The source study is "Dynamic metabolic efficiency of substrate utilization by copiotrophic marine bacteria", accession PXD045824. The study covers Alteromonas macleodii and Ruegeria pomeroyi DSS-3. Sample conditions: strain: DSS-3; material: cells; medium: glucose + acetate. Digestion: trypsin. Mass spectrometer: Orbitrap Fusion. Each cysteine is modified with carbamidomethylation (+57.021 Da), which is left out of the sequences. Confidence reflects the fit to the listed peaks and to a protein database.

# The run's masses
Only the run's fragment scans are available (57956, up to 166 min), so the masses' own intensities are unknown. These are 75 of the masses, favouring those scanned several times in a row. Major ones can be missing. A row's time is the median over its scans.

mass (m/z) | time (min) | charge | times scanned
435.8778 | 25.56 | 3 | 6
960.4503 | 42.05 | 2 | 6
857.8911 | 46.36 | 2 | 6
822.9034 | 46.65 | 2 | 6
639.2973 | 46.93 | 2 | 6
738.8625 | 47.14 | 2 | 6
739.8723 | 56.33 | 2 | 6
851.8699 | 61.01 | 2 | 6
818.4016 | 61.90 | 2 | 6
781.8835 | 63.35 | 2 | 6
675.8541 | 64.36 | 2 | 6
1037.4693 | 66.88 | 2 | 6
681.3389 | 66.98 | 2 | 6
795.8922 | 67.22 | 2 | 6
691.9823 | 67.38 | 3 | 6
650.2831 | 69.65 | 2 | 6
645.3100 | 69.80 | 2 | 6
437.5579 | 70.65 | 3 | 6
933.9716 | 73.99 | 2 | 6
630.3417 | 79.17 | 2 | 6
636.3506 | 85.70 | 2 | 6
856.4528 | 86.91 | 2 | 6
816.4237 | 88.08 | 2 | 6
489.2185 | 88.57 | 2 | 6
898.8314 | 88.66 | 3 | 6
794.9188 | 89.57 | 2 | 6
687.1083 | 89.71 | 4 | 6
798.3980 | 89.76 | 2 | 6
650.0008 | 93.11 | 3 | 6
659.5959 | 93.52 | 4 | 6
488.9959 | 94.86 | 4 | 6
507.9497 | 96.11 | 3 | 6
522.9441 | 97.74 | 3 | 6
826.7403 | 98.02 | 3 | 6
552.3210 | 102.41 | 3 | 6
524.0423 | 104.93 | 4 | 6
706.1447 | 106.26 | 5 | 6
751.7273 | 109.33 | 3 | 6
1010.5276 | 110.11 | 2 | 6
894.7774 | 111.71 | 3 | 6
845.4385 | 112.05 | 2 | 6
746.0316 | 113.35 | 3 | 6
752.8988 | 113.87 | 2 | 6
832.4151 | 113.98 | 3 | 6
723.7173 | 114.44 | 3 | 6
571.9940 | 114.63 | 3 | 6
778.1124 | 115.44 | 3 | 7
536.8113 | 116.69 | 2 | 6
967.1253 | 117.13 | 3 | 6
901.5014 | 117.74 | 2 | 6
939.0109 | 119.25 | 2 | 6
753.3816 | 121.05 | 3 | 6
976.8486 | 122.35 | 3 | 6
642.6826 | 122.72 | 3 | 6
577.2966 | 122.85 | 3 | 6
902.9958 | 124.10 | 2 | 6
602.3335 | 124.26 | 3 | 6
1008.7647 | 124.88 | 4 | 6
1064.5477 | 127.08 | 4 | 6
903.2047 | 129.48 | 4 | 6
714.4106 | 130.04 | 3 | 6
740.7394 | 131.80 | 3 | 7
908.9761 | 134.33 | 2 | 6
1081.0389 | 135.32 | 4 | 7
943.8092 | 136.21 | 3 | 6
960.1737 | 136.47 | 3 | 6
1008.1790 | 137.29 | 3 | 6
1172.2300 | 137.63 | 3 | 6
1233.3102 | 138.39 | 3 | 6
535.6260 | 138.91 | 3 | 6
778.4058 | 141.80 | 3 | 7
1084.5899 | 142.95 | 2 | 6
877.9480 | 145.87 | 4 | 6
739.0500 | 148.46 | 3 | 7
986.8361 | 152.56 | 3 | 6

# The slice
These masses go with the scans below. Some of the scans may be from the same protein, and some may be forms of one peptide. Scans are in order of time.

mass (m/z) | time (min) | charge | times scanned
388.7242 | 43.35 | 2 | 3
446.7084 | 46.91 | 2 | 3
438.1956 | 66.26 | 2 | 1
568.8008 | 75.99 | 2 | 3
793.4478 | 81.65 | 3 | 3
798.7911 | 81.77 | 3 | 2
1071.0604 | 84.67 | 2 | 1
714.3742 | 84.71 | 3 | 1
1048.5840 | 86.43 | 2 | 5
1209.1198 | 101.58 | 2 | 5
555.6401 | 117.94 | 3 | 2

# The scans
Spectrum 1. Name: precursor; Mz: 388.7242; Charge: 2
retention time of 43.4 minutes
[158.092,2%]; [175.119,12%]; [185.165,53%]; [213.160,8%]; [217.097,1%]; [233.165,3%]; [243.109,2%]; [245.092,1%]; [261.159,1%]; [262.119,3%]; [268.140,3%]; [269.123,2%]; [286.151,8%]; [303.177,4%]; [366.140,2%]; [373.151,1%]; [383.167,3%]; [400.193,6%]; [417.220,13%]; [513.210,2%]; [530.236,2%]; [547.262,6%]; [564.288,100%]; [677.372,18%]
Proposed sequence: VPGYGRK
Est. probability: 0.90
Protein: tRNA (5-methylaminomethyl-2-thiouridine)(34)-methyltransferase MnmD (mnmD, A0A9Q3ZNL6)
Matched peaks: 677.37 -> y6 | 417.22 -> b4

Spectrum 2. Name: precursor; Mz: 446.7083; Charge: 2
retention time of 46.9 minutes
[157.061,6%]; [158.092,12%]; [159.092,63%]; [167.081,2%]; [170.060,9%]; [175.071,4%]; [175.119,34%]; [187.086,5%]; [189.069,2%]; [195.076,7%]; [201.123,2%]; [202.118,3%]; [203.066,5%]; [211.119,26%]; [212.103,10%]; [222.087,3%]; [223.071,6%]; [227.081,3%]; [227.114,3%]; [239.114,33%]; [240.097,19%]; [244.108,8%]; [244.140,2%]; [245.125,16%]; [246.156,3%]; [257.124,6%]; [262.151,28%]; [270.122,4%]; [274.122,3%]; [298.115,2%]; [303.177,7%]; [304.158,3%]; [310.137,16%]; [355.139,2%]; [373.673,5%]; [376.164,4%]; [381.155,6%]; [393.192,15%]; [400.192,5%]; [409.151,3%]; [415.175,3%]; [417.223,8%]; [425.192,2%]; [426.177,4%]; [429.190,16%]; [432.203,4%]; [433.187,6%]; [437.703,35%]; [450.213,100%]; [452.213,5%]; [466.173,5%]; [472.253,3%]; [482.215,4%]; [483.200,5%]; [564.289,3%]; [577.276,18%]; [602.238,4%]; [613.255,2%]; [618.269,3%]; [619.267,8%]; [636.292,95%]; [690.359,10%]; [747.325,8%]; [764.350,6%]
Proposed sequence: QQWGMSR
Est. probability: 0.99
Protein: Large ribosomal subunit protein uL6 (rplF, Q5LW43)
Matched peaks: 175.12 -> y1 +R | 262.15 -> y2 +S | 393.19 -> y3 +M | 450.21 -> y4 +G | 636.29 -> y5 +W | 764.35 -> y6 +Q | 257.12 -> b2 +QQ | 158.09 -> y1-NH3 | 244.14 -> y2-H2O | 245.13 -> y2-NH3 | 376.16 -> y3-NH3 | 432.20 -> y4-H2O | 433.19 -> y4-NH3 | 619.27 -> y5-NH3 | 310.14 -> y5-NH3(2+) | 747.33 -> y6-NH3 | 373.67 -> y6-H2O(2+) | 239.11 -> b2-H2O | 240.10 -> b2-NH3 | 425.19 -> b3-H2O | 426.18 -> b3-NH3 | 482.22 -> b4-H2O | 483.20 -> b4-NH3 | 613.26 -> b5-H2O | 437.70 -> parent-H2O(2+) | 189.07 -> GM internal | 244.11 -> WG internal | 159.09 -> W immonium

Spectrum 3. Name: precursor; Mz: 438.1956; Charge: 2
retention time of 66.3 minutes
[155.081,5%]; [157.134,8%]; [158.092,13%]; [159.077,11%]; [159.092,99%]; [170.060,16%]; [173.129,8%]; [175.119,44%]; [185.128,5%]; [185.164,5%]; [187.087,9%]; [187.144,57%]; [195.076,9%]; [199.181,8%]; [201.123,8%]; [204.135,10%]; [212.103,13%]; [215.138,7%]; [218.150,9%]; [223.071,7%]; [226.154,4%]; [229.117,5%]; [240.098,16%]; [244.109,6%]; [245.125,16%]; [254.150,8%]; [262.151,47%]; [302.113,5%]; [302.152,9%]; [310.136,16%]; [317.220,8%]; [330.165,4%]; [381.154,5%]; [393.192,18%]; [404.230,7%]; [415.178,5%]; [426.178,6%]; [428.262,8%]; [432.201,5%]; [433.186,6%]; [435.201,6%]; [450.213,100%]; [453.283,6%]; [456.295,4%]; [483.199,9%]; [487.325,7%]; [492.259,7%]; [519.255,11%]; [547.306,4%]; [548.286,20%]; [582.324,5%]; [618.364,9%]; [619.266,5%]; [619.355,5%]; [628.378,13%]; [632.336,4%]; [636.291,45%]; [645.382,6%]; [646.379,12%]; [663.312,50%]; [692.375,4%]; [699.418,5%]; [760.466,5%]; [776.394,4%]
Against scan 2, the neutral mass is about 17.03 Da lighter. Shared peaks include that scan's y1, y2, y3, y4 and y5. Moved by the same mass: that scan's b2 to 240.10.
Proposed sequence: [Gln->pyro-Glu]-QQWGMSR
Est. probability: 0.99
Protein: Large ribosomal subunit protein uL6 (rplF, Q5LW43)
Matched peaks: 175.12 -> y1 +R | 262.15 -> y2 +S | 393.19 -> y3 +M | 450.21 -> y4 +G | 636.29 -> y5 +W | 240.10 -> b2 +[Gln->pyro-Glu]-QQ | 426.18 -> b3 +W | 483.20 -> b4 +G | 158.09 -> y1-NH3 | 245.13 -> y2-NH3 | 432.20 -> y4-H2O | 433.19 -> y4-NH3 | 619.27 -> y5-NH3 | 310.14 -> y5-NH3(2+) | 223.07 -> b2-NH3 | 212.10 -> a2 | 244.11 -> WG internal | 159.09 -> W immonium

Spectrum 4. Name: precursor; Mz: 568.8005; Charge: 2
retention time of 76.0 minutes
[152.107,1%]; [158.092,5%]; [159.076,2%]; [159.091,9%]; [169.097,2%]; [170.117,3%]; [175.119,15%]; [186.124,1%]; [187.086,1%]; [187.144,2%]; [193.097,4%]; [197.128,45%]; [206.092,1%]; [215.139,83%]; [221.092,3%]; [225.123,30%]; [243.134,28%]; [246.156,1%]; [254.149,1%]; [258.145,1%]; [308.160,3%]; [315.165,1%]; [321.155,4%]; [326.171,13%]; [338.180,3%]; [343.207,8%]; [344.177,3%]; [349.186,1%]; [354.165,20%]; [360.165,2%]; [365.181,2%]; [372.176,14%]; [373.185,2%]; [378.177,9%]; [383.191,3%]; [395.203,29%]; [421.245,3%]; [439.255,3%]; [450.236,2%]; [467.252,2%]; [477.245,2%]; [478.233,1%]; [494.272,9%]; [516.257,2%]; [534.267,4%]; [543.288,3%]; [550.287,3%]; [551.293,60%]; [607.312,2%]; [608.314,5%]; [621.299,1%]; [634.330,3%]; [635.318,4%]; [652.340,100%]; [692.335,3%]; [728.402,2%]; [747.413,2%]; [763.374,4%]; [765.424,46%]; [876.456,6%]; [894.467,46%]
Proposed sequence: ELEITGVGYR
Est. probability: 0.99
Protein: Large ribosomal subunit protein uL6 (rplF, Q5LW43)
Matched peaks: 175.12 -> y1 +R | 338.18 -> y2 +Y | 395.20 -> y3 +G | 494.27 -> y4 +V | 551.29 -> y5 +G | 652.34 -> y6 +T | 765.42 -> y7 +I | 894.47 -> y8 +E | 243.13 -> b2 +EL | 372.18 -> b3 +E | 158.09 -> y1-NH3 | 321.16 -> y2-NH3 | 378.18 -> y3-NH3 | 477.25 -> y4-NH3 | 534.27 -> y5-NH3 | 634.33 -> y6-H2O | 635.32 -> y6-NH3 | 747.41 -> y7-H2O | 876.46 -> y8-H2O | 225.12 -> b2-H2O | 354.17 -> b3-H2O | 467.25 -> b4-H2O | 215.14 -> a2 | 344.18 -> a3 | 159.08 -> TG internal | 193.10 -> GY-CO internal | 221.09 -> GY internal | 258.15 -> TGV internal | 315.17 -> TGVG internal

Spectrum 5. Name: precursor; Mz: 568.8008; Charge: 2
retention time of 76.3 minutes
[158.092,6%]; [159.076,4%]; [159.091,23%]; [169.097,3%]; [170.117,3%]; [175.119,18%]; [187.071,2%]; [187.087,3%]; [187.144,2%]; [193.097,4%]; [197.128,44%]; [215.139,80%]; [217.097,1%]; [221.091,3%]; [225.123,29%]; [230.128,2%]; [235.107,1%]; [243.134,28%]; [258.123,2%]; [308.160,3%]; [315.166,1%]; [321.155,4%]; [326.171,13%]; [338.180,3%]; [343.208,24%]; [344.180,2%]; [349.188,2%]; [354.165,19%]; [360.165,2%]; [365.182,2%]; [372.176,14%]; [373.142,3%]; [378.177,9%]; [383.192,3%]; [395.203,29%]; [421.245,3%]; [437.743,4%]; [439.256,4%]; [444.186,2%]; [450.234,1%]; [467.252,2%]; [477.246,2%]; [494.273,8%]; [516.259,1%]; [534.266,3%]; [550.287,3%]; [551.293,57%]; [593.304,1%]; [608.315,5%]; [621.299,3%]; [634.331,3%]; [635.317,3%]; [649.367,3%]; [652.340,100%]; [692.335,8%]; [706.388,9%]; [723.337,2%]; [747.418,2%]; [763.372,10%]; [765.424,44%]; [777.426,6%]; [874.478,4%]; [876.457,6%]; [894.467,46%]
Same precursor as scan 4 and at about the same time. Shared peaks include scan 4's y1, y2, y3, y4, y5, y6, y7 and y8.
Proposed sequence: ELEITGVGYR
Est. probability: 0.99
Protein: Large ribosomal subunit protein uL6 (rplF, Q5LW43)
Matched peaks: 175.12 -> y1 +R | 338.18 -> y2 +Y | 395.20 -> y3 +G | 494.27 -> y4 +V | 551.29 -> y5 +G | 652.34 -> y6 +T | 765.42 -> y7 +I | 894.47 -> y8 +E | 243.13 -> b2 +EL | 372.18 -> b3 +E | 158.09 -> y1-NH3 | 321.16 -> y2-NH3 | 378.18 -> y3-NH3 | 477.25 -> y4-NH3 | 534.27 -> y5-NH3 | 634.33 -> y6-H2O | 635.32 -> y6-NH3 | 747.42 -> y7-H2O | 876.46 -> y8-H2O | 225.12 -> b2-H2O | 354.17 -> b3-H2O | 467.25 -> b4-H2O | 215.14 -> a2 | 344.18 -> a3 | 159.08 -> TG internal | 193.10 -> GY-CO internal | 221.09 -> GY internal | 315.17 -> TGVG internal

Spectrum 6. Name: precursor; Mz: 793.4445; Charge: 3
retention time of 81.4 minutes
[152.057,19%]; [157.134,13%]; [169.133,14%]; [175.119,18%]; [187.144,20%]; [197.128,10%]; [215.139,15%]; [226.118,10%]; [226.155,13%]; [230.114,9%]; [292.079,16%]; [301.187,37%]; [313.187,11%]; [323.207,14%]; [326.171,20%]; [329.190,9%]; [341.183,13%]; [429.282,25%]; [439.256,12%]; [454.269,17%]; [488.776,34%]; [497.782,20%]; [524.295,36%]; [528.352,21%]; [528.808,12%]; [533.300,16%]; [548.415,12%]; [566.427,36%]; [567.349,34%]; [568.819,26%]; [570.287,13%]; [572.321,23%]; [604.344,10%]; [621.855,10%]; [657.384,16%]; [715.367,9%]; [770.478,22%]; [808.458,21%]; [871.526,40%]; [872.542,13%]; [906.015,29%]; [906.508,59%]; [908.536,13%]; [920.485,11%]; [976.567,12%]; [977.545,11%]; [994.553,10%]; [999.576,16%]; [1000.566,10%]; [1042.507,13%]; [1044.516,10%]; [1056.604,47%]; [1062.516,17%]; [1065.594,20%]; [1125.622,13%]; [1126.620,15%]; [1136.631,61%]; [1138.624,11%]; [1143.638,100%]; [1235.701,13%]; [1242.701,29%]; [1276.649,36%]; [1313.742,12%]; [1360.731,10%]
Proposed sequence: KPVELPSGVSAAVSGQTIEVKGPK
Est. probability: 0.99
Protein: Large ribosomal subunit protein uL6 (rplF, Q5LW43)
Matched peaks: 301.19 -> y3 +GPK | 429.28 -> y4 +K | 528.35 -> y5 +V | 770.48 -> y7 +IE | 871.53 -> y8 +T | 999.58 -> y9 +Q | 1056.60 -> y10 +G | 528.81 -> y10(2+) | 1143.64 -> y11 +S | 572.32 -> y11(2+) | 1242.70 -> y12 +V | 621.86 -> y12(2+) | 1313.74 -> y13 +A | 1125.62 -> y23(2+) | 226.16 -> b2 +KP | 454.27 -> b4 +VE | 567.35 -> b5 +L | 808.46 -> b8 +PSG | 994.55 -> b10 +VS | 497.78 -> b10(2+) | 1065.59 -> b11 +A | 533.30 -> b11(2+) | 1136.63 -> b12 +A | 568.82 -> b12(2+) | 1235.70 -> b13 +V | 1126.62 -> y11-NH3 | 488.78 -> b10-H2O(2+) | 524.30 -> b11-H2O(2+) | 169.13 -> PV-CO internal | 187.14 -> TI-CO internal | 197.13 -> PV internal | 215.14 -> TI internal | 230.11 -> QT internal | 326.17 -> PVE internal | 341.18 -> PSGV internal | 439.26 -> PVEL internal

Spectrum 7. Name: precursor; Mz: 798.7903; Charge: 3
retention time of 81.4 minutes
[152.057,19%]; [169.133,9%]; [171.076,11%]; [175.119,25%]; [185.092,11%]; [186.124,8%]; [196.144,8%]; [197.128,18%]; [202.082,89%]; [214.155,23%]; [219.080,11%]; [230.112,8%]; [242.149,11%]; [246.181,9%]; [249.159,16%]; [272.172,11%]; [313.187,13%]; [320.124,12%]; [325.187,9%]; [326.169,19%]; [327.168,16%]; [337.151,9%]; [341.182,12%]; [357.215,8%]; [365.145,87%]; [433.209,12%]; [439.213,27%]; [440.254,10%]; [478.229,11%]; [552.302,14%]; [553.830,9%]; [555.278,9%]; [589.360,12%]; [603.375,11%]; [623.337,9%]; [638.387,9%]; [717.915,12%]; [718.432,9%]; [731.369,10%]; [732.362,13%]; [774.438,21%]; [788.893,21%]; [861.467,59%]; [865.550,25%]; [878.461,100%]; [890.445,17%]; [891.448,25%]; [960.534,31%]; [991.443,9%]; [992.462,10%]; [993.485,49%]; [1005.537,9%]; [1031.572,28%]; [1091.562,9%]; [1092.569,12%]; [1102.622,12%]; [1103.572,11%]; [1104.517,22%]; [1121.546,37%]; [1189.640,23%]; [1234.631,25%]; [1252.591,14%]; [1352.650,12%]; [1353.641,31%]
Proposed sequence: IGKKPVELPSGVSAAVSGQTIEVK
Est. probability: 0.90
Protein: Large ribosomal subunit protein uL6 (rplF, Q5LW43)
Matched peaks: 246.18 -> y2 +VK | 589.36 -> y5 +TIE | 774.44 -> y7 +GQ | 861.47 -> y8 +S | 960.53 -> y9 +V | 1031.57 -> y10 +A | 1189.64 -> y12 +SA | 214.16 -> b4(2+) | 865.55 -> b8 | 553.83 -> b11(2+) +PSG | 717.92 -> b15(2+) | 357.22 -> y3-H2O | 230.11 -> SAA internal | 242.15 -> AAV internal | 326.17 -> PVE internal | 341.18 -> PSGV internal | 623.34 -> PVELPS internal

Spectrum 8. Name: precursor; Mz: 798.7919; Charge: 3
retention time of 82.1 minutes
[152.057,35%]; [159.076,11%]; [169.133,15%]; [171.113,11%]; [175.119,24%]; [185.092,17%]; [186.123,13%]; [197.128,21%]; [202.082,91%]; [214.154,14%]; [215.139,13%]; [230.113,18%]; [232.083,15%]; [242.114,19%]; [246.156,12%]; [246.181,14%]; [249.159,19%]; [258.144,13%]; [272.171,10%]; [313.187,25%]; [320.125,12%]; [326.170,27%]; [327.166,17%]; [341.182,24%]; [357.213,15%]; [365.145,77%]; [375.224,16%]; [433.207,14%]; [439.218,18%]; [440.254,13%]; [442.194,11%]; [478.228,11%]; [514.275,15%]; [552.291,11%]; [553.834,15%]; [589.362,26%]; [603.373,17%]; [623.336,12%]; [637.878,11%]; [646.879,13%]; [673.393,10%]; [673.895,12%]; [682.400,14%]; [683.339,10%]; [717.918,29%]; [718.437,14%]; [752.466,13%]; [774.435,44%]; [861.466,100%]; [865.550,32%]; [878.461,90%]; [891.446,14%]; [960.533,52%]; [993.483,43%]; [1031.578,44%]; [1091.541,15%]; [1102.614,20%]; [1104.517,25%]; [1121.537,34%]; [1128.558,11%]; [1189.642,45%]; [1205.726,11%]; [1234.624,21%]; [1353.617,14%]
The same precursor as scan 7. Recurring here: scan 7's b15(2+), y2, y5, y7, y8, y9, y10 and y12.
Proposed sequence: IGKKPVELPSGVSAAVSGQTIEVK
Est. probability: 0.99
Protein: Large ribosomal subunit protein uL6 (rplF, Q5LW43)
Matched peaks: 246.18 -> y2 +VK | 375.22 -> y3 +E | 589.36 -> y5 +TI | 774.44 -> y7 +GQ | 861.47 -> y8 +S | 960.53 -> y9 +V | 1031.58 -> y10 +A | 1102.61 -> y11 +A | 1189.64 -> y12 +S | 171.11 -> b2 +IG | 214.15 -> b4(2+) +KK | 752.47 -> b7 +PVE | 865.55 -> b8 +L | 553.83 -> b11(2+) +PSG | 1205.73 -> b12 +V | 603.37 -> b12(2+) | 646.88 -> b13(2+) +S | 682.40 -> b14(2+) +A | 717.92 -> b15(2+) +A | 357.21 -> y3-H2O | 637.88 -> b13-H2O(2+) | 673.39 -> b14-H2O(2+) | 673.90 -> b14-NH3(2+) | 230.11 -> SAA internal | 242.11 -> PSG internal | 258.14 -> VSA internal | 326.17 -> PVE internal | 341.18 -> PSGV internal | 623.34 -> PVELPS internal

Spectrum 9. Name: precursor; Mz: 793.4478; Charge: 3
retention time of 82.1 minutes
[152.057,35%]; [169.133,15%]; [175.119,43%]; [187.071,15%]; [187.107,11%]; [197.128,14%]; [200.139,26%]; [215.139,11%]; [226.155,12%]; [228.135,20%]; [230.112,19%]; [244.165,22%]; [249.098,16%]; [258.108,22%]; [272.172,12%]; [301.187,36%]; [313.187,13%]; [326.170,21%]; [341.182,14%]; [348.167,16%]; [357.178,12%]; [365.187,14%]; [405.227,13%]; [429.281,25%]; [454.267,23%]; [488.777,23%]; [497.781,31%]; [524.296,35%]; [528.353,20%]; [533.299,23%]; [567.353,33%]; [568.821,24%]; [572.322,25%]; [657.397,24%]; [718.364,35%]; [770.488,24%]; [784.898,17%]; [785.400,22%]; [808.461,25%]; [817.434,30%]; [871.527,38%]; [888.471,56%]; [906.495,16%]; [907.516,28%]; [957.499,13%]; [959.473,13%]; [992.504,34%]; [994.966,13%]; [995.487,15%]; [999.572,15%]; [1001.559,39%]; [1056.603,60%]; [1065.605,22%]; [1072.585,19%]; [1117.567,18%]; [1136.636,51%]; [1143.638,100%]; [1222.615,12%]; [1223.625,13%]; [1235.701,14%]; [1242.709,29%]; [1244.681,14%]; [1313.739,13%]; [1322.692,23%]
The same precursor as scan 6. Shared peaks include that scan's y7, y8, y9, y10, y11, y11(2+), y12 and y13.
Proposed sequence: KPVELPSGVSAAVSGQTIEVKGPK
Est. probability: 0.99
Protein: Large ribosomal subunit protein uL6 (rplF, Q5LW43)
Matched peaks: 244.17 -> y2 +PK | 301.19 -> y3 +G | 429.28 -> y4 +K | 528.35 -> y5 +V | 657.40 -> y6 +E | 770.49 -> y7 +I | 871.53 -> y8 +T | 999.57 -> y9 +Q | 1056.60 -> y10 +G | 1143.64 -> y11 +S | 572.32 -> y11(2+) | 1242.71 -> y12 +V | 1313.74 -> y13 +A | 906.50 -> y19(2+) | 226.16 -> b2 +KP | 454.27 -> b4 +VE | 567.35 -> b5 +L | 808.46 -> b8 +PSG | 907.52 -> b9 +V | 497.78 -> b10(2+) +S | 1065.61 -> b11 +A | 533.30 -> b11(2+) | 1136.64 -> b12 +A | 568.82 -> b12(2+) | 1235.70 -> b13 +V | 488.78 -> b10-H2O(2+) | 524.30 -> b11-H2O(2+) | 169.13 -> PV-CO internal | 187.11 -> VS internal | 197.13 -> PV internal | 215.14 -> TI internal | 230.11 -> QT internal | 326.17 -> PVE internal | 341.18 -> PSGV internal

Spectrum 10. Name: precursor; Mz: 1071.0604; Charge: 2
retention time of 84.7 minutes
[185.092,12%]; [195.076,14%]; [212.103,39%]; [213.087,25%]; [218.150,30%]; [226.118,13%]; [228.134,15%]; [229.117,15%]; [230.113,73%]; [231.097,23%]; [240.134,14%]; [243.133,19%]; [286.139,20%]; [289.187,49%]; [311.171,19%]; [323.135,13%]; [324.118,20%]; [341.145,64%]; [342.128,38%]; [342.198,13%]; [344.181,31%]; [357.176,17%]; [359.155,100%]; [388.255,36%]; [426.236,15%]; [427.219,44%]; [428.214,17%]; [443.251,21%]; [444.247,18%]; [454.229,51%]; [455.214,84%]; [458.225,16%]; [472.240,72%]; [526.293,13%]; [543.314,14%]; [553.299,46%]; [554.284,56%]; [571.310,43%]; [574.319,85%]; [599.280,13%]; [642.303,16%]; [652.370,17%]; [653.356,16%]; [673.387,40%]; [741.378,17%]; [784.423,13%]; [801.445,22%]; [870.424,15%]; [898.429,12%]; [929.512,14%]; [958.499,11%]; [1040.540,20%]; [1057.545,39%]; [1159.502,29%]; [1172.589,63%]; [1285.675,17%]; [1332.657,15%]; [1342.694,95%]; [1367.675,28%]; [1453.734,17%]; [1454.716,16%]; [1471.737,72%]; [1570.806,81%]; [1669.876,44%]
Proposed sequence: QTEIVVEGIDQQQVGEVAAK
Est. probability: 0.99
Protein: Large ribosomal subunit protein uL6 (rplF, Q5LW43)
Matched peaks: 218.15 -> y2 +AK | 289.19 -> y3 +A | 388.26 -> y4 +V | 574.32 -> y6 +GE | 673.39 -> y7 +V | 801.45 -> y8 +Q | 929.51 -> y9 +Q | 1172.59 -> y11 +DQ | 1285.68 -> y12 +I | 1342.69 -> y13 +G | 1471.74 -> y14 +E | 1570.81 -> y15 +V | 1669.88 -> y16 +V | 230.11 -> b2 +QT | 359.16 -> b3 +E | 472.24 -> b4 +I | 571.31 -> b5 +V | 784.42 -> y8-NH3 | 1040.54 -> y10-NH3 | 1453.73 -> y14-H2O | 1454.72 -> y14-NH3 | 212.10 -> b2-H2O | 213.09 -> b2-NH3 | 341.15 -> b3-H2O | 342.13 -> b3-NH3 | 454.23 -> b4-H2O | 455.21 -> b4-NH3 | 553.30 -> b5-H2O | 554.28 -> b5-NH3 | 652.37 -> b6-H2O | 653.36 -> b6-NH3 | 444.25 -> a4 | 543.31 -> a5 | 228.13 -> QV internal | 229.12 -> VE internal | 231.10 -> TE internal | 243.13 -> EI internal | 286.14 -> VEG internal | 344.18 -> TEI internal | 357.18 -> IDQ internal | 443.25 -> TEIV internal

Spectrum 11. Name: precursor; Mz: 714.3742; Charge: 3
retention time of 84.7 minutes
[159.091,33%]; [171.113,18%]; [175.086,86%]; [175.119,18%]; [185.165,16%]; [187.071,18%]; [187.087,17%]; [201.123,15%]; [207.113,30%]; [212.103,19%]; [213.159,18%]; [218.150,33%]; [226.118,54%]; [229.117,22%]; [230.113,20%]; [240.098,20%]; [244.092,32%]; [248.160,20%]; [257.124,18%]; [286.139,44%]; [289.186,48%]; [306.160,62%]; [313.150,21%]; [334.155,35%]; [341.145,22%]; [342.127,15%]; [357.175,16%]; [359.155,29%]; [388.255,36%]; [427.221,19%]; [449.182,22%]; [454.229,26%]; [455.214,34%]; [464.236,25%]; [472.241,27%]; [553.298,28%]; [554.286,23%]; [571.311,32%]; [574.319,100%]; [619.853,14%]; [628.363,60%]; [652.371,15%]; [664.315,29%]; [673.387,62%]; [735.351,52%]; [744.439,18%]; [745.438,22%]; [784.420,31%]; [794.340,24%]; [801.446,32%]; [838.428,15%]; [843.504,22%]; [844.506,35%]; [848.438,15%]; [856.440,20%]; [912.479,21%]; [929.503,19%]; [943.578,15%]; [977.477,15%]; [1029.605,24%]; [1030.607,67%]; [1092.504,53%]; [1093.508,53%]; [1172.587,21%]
The same neutral mass as scan 10, at another charge and at about the same time. Recurring here: that scan's y2, y3, y4, y6, y7, y8, y9 and y11.
Proposed sequence: QTEIVVEGIDQQQVGEVAAK
Est. probability: 0.99
Protein: Large ribosomal subunit protein uL6 (rplF, Q5LW43)
Matched peaks: 218.15 -> y2 +AK | 289.19 -> y3 +A | 388.26 -> y4 +V | 574.32 -> y6 +GE | 673.39 -> y7 +V | 801.45 -> y8 +Q | 929.50 -> y9 +Q | 1172.59 -> y11 +DQ | 230.11 -> b2 +QT | 359.16 -> b3 +E | 472.24 -> b4 +I | 571.31 -> b5 +V | 856.44 -> b8 +VEG | 201.12 -> y2-NH3 | 784.42 -> y8-NH3 | 912.48 -> y9-NH3 | 212.10 -> b2-H2O | 341.15 -> b3-H2O | 342.13 -> b3-NH3 | 454.23 -> b4-H2O | 455.21 -> b4-NH3 | 553.30 -> b5-H2O | 554.29 -> b5-NH3 | 652.37 -> b6-H2O | 838.43 -> b8-H2O | 286.14 -> VEG internal | 357.18 -> IDQ internal
Likely interfering peptide: FWDEIAAESETK/2 at m/z 713.33, with 248.16 -> y2 | 334.16 -> b2 | 449.18 -> b3 | 464.24 -> y4 | 664.32 -> y6 | 735.35 -> y7 | 848.44 -> y8 | 977.48 -> y9 | 1092.50 -> y10

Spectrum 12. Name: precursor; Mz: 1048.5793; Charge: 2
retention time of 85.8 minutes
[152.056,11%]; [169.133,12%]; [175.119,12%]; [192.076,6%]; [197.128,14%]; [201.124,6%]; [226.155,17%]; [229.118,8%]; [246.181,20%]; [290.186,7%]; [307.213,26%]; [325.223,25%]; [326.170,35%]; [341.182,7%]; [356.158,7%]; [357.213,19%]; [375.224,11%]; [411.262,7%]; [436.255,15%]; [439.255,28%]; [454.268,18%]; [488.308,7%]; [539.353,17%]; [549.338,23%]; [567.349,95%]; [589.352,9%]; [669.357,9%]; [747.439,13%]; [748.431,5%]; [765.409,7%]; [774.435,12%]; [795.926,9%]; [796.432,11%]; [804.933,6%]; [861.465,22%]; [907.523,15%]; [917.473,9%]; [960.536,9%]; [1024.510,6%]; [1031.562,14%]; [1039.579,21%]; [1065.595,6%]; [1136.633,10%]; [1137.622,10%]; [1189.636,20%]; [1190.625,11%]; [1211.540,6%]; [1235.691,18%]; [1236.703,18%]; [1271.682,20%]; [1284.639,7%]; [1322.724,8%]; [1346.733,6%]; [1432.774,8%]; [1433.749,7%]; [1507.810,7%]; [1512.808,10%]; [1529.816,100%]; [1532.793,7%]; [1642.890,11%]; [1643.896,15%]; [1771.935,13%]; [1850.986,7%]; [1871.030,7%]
Against scan 6, the neutral mass is about 282.17 Da lighter. The peaks in common include that scan's b2, b4, b5, b11, b12 and b13. Moved by the same mass: that scan's y5 to 246.18 (y2 here), y7 to 488.31 (y4 here), y8 to 589.35 (y5 here), y10 to 774.44 (y7 here), y11 to 861.47 (y8 here).
Proposed sequence: KPVELPSGVSAAVSGQTIEVK
Est. probability: 0.99
Protein: Large ribosomal subunit protein uL6 (rplF, Q5LW43)
Matched peaks: 246.18 -> y2 +VK | 375.22 -> y3 +E | 488.31 -> y4 +I | 589.35 -> y5 +T | 774.44 -> y7 +GQ | 861.47 -> y8 +S | 960.54 -> y9 +V | 1031.56 -> y10 +A | 1189.64 -> y12 +SA | 1432.77 -> y15 +SGV | 1529.82 -> y16 +P | 765.41 -> y16(2+) | 1642.89 -> y17 +L | 1771.94 -> y18 +E | 1871.03 -> y19 +V | 226.16 -> b2 +KP | 325.22 -> b3 +V | 454.27 -> b4 +E | 567.35 -> b5 +L | 907.52 -> b9 | 1065.60 -> b11 +SA | 1136.63 -> b12 +A | 1235.69 -> b13 +V | 1322.72 -> b14 +S | 1507.81 -> b16 +GQ | 804.93 -> b17(2+) +T | 1850.99 -> b19 +IE | 357.21 -> y3-H2O | 1271.68 -> y13-NH3 | 1512.81 -> y16-NH3 | 307.21 -> b3-H2O | 436.26 -> b4-H2O | 549.34 -> b5-H2O | 795.93 -> b17-H2O(2+) | 917.47 -> b19-NH3(2+) | 539.35 -> a5 | 1039.58 -> parent-H2O(2+) | 169.13 -> PV-CO internal | 197.13 -> PV internal | 201.12 -> VE-CO internal | 229.12 -> VE internal | 326.17 -> PVE internal | 341.18 -> PSGV internal | 439.26 -> PVEL internal | 796.43 -> b17-H2O(2+)+i | 1236.70 -> b13+i | 1643.90 -> y17+i

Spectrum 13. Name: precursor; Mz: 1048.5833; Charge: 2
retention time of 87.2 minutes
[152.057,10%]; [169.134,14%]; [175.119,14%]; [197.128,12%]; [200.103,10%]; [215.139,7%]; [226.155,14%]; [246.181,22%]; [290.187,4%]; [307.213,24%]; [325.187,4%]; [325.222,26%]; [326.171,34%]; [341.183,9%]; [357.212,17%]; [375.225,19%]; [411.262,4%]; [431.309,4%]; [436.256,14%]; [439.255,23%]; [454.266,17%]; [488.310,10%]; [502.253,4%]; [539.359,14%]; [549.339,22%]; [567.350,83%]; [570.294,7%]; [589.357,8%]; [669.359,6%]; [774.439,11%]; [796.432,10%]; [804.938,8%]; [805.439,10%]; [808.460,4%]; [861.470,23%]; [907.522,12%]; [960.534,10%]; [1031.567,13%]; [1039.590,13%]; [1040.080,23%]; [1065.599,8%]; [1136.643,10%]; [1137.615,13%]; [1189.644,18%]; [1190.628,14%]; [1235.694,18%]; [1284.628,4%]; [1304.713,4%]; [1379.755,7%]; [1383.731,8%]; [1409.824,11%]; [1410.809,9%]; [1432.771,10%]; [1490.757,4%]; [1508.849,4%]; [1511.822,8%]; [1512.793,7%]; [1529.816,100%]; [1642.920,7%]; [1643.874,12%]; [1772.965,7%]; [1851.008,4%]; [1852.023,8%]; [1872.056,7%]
Same precursor as scan 12. The peaks in common include that scan's y7, y8, y9, y10, y12, y15, y16 and y17.
Proposed sequence: KPVELPSGVSAAVSGQTIEVK
Est. probability: 0.99
Protein: Large ribosomal subunit protein uL6 (rplF, Q5LW43)
Matched peaks: 246.18 -> y2 +VK | 375.23 -> y3 +E | 488.31 -> y4 +I | 589.36 -> y5 +T | 774.44 -> y7 +GQ | 861.47 -> y8 +S | 960.53 -> y9 +V | 1031.57 -> y10 +A | 1189.64 -> y12 +SA | 1432.77 -> y15 +SGV | 1529.82 -> y16 +P | 1642.92 -> y17 +L | 226.16 -> b2 +KP | 325.22 -> b3 +V | 454.27 -> b4 +E | 567.35 -> b5 +L | 808.46 -> b8 +PSG | 907.52 -> b9 +V | 1065.60 -> b11 +SA | 1136.64 -> b12 +A | 1235.69 -> b13 +V | 1379.76 -> b15 +SG | 804.94 -> b17(2+) +QT | 1851.01 -> b19 +IE | 357.21 -> y3-H2O | 1511.82 -> y16-H2O | 1512.79 -> y16-NH3 | 307.21 -> b3-H2O | 436.26 -> b4-H2O | 549.34 -> b5-H2O | 1304.71 -> b14-H2O | 796.43 -> b17-NH3(2+) | 539.36 -> a5 | 1039.59 -> parent-H2O(2+) | 1040.08 -> parent-NH3(2+) | 169.13 -> PV-CO internal | 197.13 -> PV internal | 215.14 -> TI internal | 326.17 -> PVE internal | 341.18 -> PSGV internal | 439.26 -> PVEL internal | 805.44 -> b17(2+)+i | 1852.02 -> b19+i

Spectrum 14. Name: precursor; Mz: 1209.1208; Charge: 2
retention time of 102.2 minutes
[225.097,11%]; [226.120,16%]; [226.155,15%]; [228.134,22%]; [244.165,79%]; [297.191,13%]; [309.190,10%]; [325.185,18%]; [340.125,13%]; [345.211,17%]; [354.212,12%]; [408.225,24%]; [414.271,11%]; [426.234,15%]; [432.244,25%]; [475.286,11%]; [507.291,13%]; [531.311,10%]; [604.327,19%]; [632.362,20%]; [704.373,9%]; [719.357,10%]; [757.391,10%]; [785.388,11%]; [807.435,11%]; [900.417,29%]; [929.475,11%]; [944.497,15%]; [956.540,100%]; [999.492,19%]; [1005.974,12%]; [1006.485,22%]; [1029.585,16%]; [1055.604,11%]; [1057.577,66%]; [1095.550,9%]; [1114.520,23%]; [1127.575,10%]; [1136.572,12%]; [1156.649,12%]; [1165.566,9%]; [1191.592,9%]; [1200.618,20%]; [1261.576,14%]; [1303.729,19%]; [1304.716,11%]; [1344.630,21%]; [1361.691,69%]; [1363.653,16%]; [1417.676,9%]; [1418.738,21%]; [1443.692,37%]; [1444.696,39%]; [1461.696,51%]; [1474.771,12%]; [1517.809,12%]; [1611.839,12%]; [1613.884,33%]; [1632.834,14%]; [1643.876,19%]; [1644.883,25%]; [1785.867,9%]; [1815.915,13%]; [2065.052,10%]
Proposed sequence: LNLGYSHDVDFTVPAGVTVSTPK
Est. probability: 0.99
Protein: Large ribosomal subunit protein uL6 (rplF, Q5LW43)
Matched peaks: 244.17 -> y2 +PK | 345.21 -> y3 +T | 432.24 -> y4 +S | 531.31 -> y5 +V | 632.36 -> y6 +T | 956.54 -> y10 | 1055.60 -> y11 +V | 1156.65 -> y12 +T | 1303.73 -> y13 +F | 1418.74 -> y14 +D | 1517.81 -> y15 +V | 1632.83 -> y16 +D | 1095.55 -> y21(2+) | 228.13 -> b2 +LN | 785.39 -> b7 | 900.42 -> b8 +D | 999.49 -> b9 +V | 1114.52 -> b10 +D | 1261.58 -> b11 +F | 1461.70 -> b13 +TV | 1785.87 -> b17 | 226.16 -> y2-H2O | 1344.63 -> b12-H2O | 1443.69 -> b13-H2O | 757.39 -> a7 | 1200.62 -> parent-NH3(2+) | 225.10 -> SH internal | 226.12 -> PAG internal | 325.19 -> VPAG internal | 340.13 -> SHD internal | 426.23 -> PAGVT internal | 1444.70 -> b13-H2O+i

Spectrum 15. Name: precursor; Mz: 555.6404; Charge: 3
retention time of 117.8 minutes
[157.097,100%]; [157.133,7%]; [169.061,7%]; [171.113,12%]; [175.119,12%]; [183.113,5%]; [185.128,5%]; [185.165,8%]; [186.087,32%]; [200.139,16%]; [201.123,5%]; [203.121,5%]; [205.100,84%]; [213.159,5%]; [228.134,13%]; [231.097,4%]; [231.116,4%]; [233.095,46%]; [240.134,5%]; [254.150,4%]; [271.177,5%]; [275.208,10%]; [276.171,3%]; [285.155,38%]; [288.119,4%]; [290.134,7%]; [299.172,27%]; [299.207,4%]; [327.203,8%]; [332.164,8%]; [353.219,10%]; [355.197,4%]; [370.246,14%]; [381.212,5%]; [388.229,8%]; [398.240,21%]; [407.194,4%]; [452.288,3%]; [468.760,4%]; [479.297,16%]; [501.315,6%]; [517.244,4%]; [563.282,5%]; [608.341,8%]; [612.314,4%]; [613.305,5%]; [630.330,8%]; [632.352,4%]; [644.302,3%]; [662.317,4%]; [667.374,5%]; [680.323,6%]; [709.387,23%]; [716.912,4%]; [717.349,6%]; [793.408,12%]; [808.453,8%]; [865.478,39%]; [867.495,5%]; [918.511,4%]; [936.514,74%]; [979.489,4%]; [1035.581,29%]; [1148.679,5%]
Proposed sequence: TMVANLVAGVTEGFKK
Est. probability: 0.99
Protein: Large ribosomal subunit protein uL6 (rplF, Q5LW43)
Matched peaks: 275.21 -> y2 +KK | 479.30 -> y4 +GF | 608.34 -> y5 +E | 709.39 -> y6 +T | 355.20 -> y6(2+) | 808.45 -> y7 +V | 865.48 -> y8 +G | 936.51 -> y9 +A | 468.76 -> y9(2+) | 1035.58 -> y10 +V | 667.37 -> y13(2+) +ANL | 716.91 -> y14(2+) +V | 233.10 -> b2 +TM | 332.16 -> b3 +V | 517.24 -> b5 +AN | 630.33 -> b6 +L | 918.51 -> y9-H2O | 612.31 -> b6-H2O | 613.31 -> b6-NH3 | 205.10 -> a2 | 157.10 -> GV internal | 171.11 -> VA internal | 183.11 -> VT-H2O internal | 185.17 -> LV-CO internal | 186.09 -> AN internal | 200.14 -> NL-CO internal | 201.12 -> VT internal | 203.12 -> MV-CO internal | 213.16 -> LV internal | 228.13 -> NL internal | 231.10 -> TE internal | 231.12 -> MV internal | 276.17 -> FK internal | 285.16 -> VAN internal | 288.12 -> TEG internal | 299.17 -> ANL internal | 327.20 -> NLV internal | 398.24 -> VANL internal

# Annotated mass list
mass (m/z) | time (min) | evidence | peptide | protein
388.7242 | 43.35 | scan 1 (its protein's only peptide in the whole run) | VPGYGRK | mnmD (rests on one peptide)
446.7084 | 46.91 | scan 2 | QQWGMSR | rplF
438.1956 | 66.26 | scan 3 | [Gln->pyro-Glu]-QQWGMSR | rplF
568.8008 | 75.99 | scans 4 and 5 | ELEITGVGYR | rplF
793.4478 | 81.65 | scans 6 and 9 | KPVELPSGVSAAVSGQTIEVKGPK | rplF
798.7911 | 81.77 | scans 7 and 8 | IGKKPVELPSGVSAAVSGQTIEVK | rplF
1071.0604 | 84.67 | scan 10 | QTEIVVEGIDQQQVGEVAAK | rplF
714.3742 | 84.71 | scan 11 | QTEIVVEGIDQQQVGEVAAK | rplF
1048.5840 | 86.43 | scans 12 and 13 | KPVELPSGVSAAVSGQTIEVK | rplF
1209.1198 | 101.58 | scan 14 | LNLGYSHDVDFTVPAGVTVSTPK | rplF
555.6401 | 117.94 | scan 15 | TMVANLVAGVTEGFKK | rplF

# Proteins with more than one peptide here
- Scans 2, 3, 4, 5, 6, 7, 8, 9, 10, 11, 12, 13, 14 and 15: 8 peptides of Large ribosomal subunit protein uL6 (rplF, Q5LW43). These scans cover residues 4-30, 63-95 and 105-147 of its 177 residues.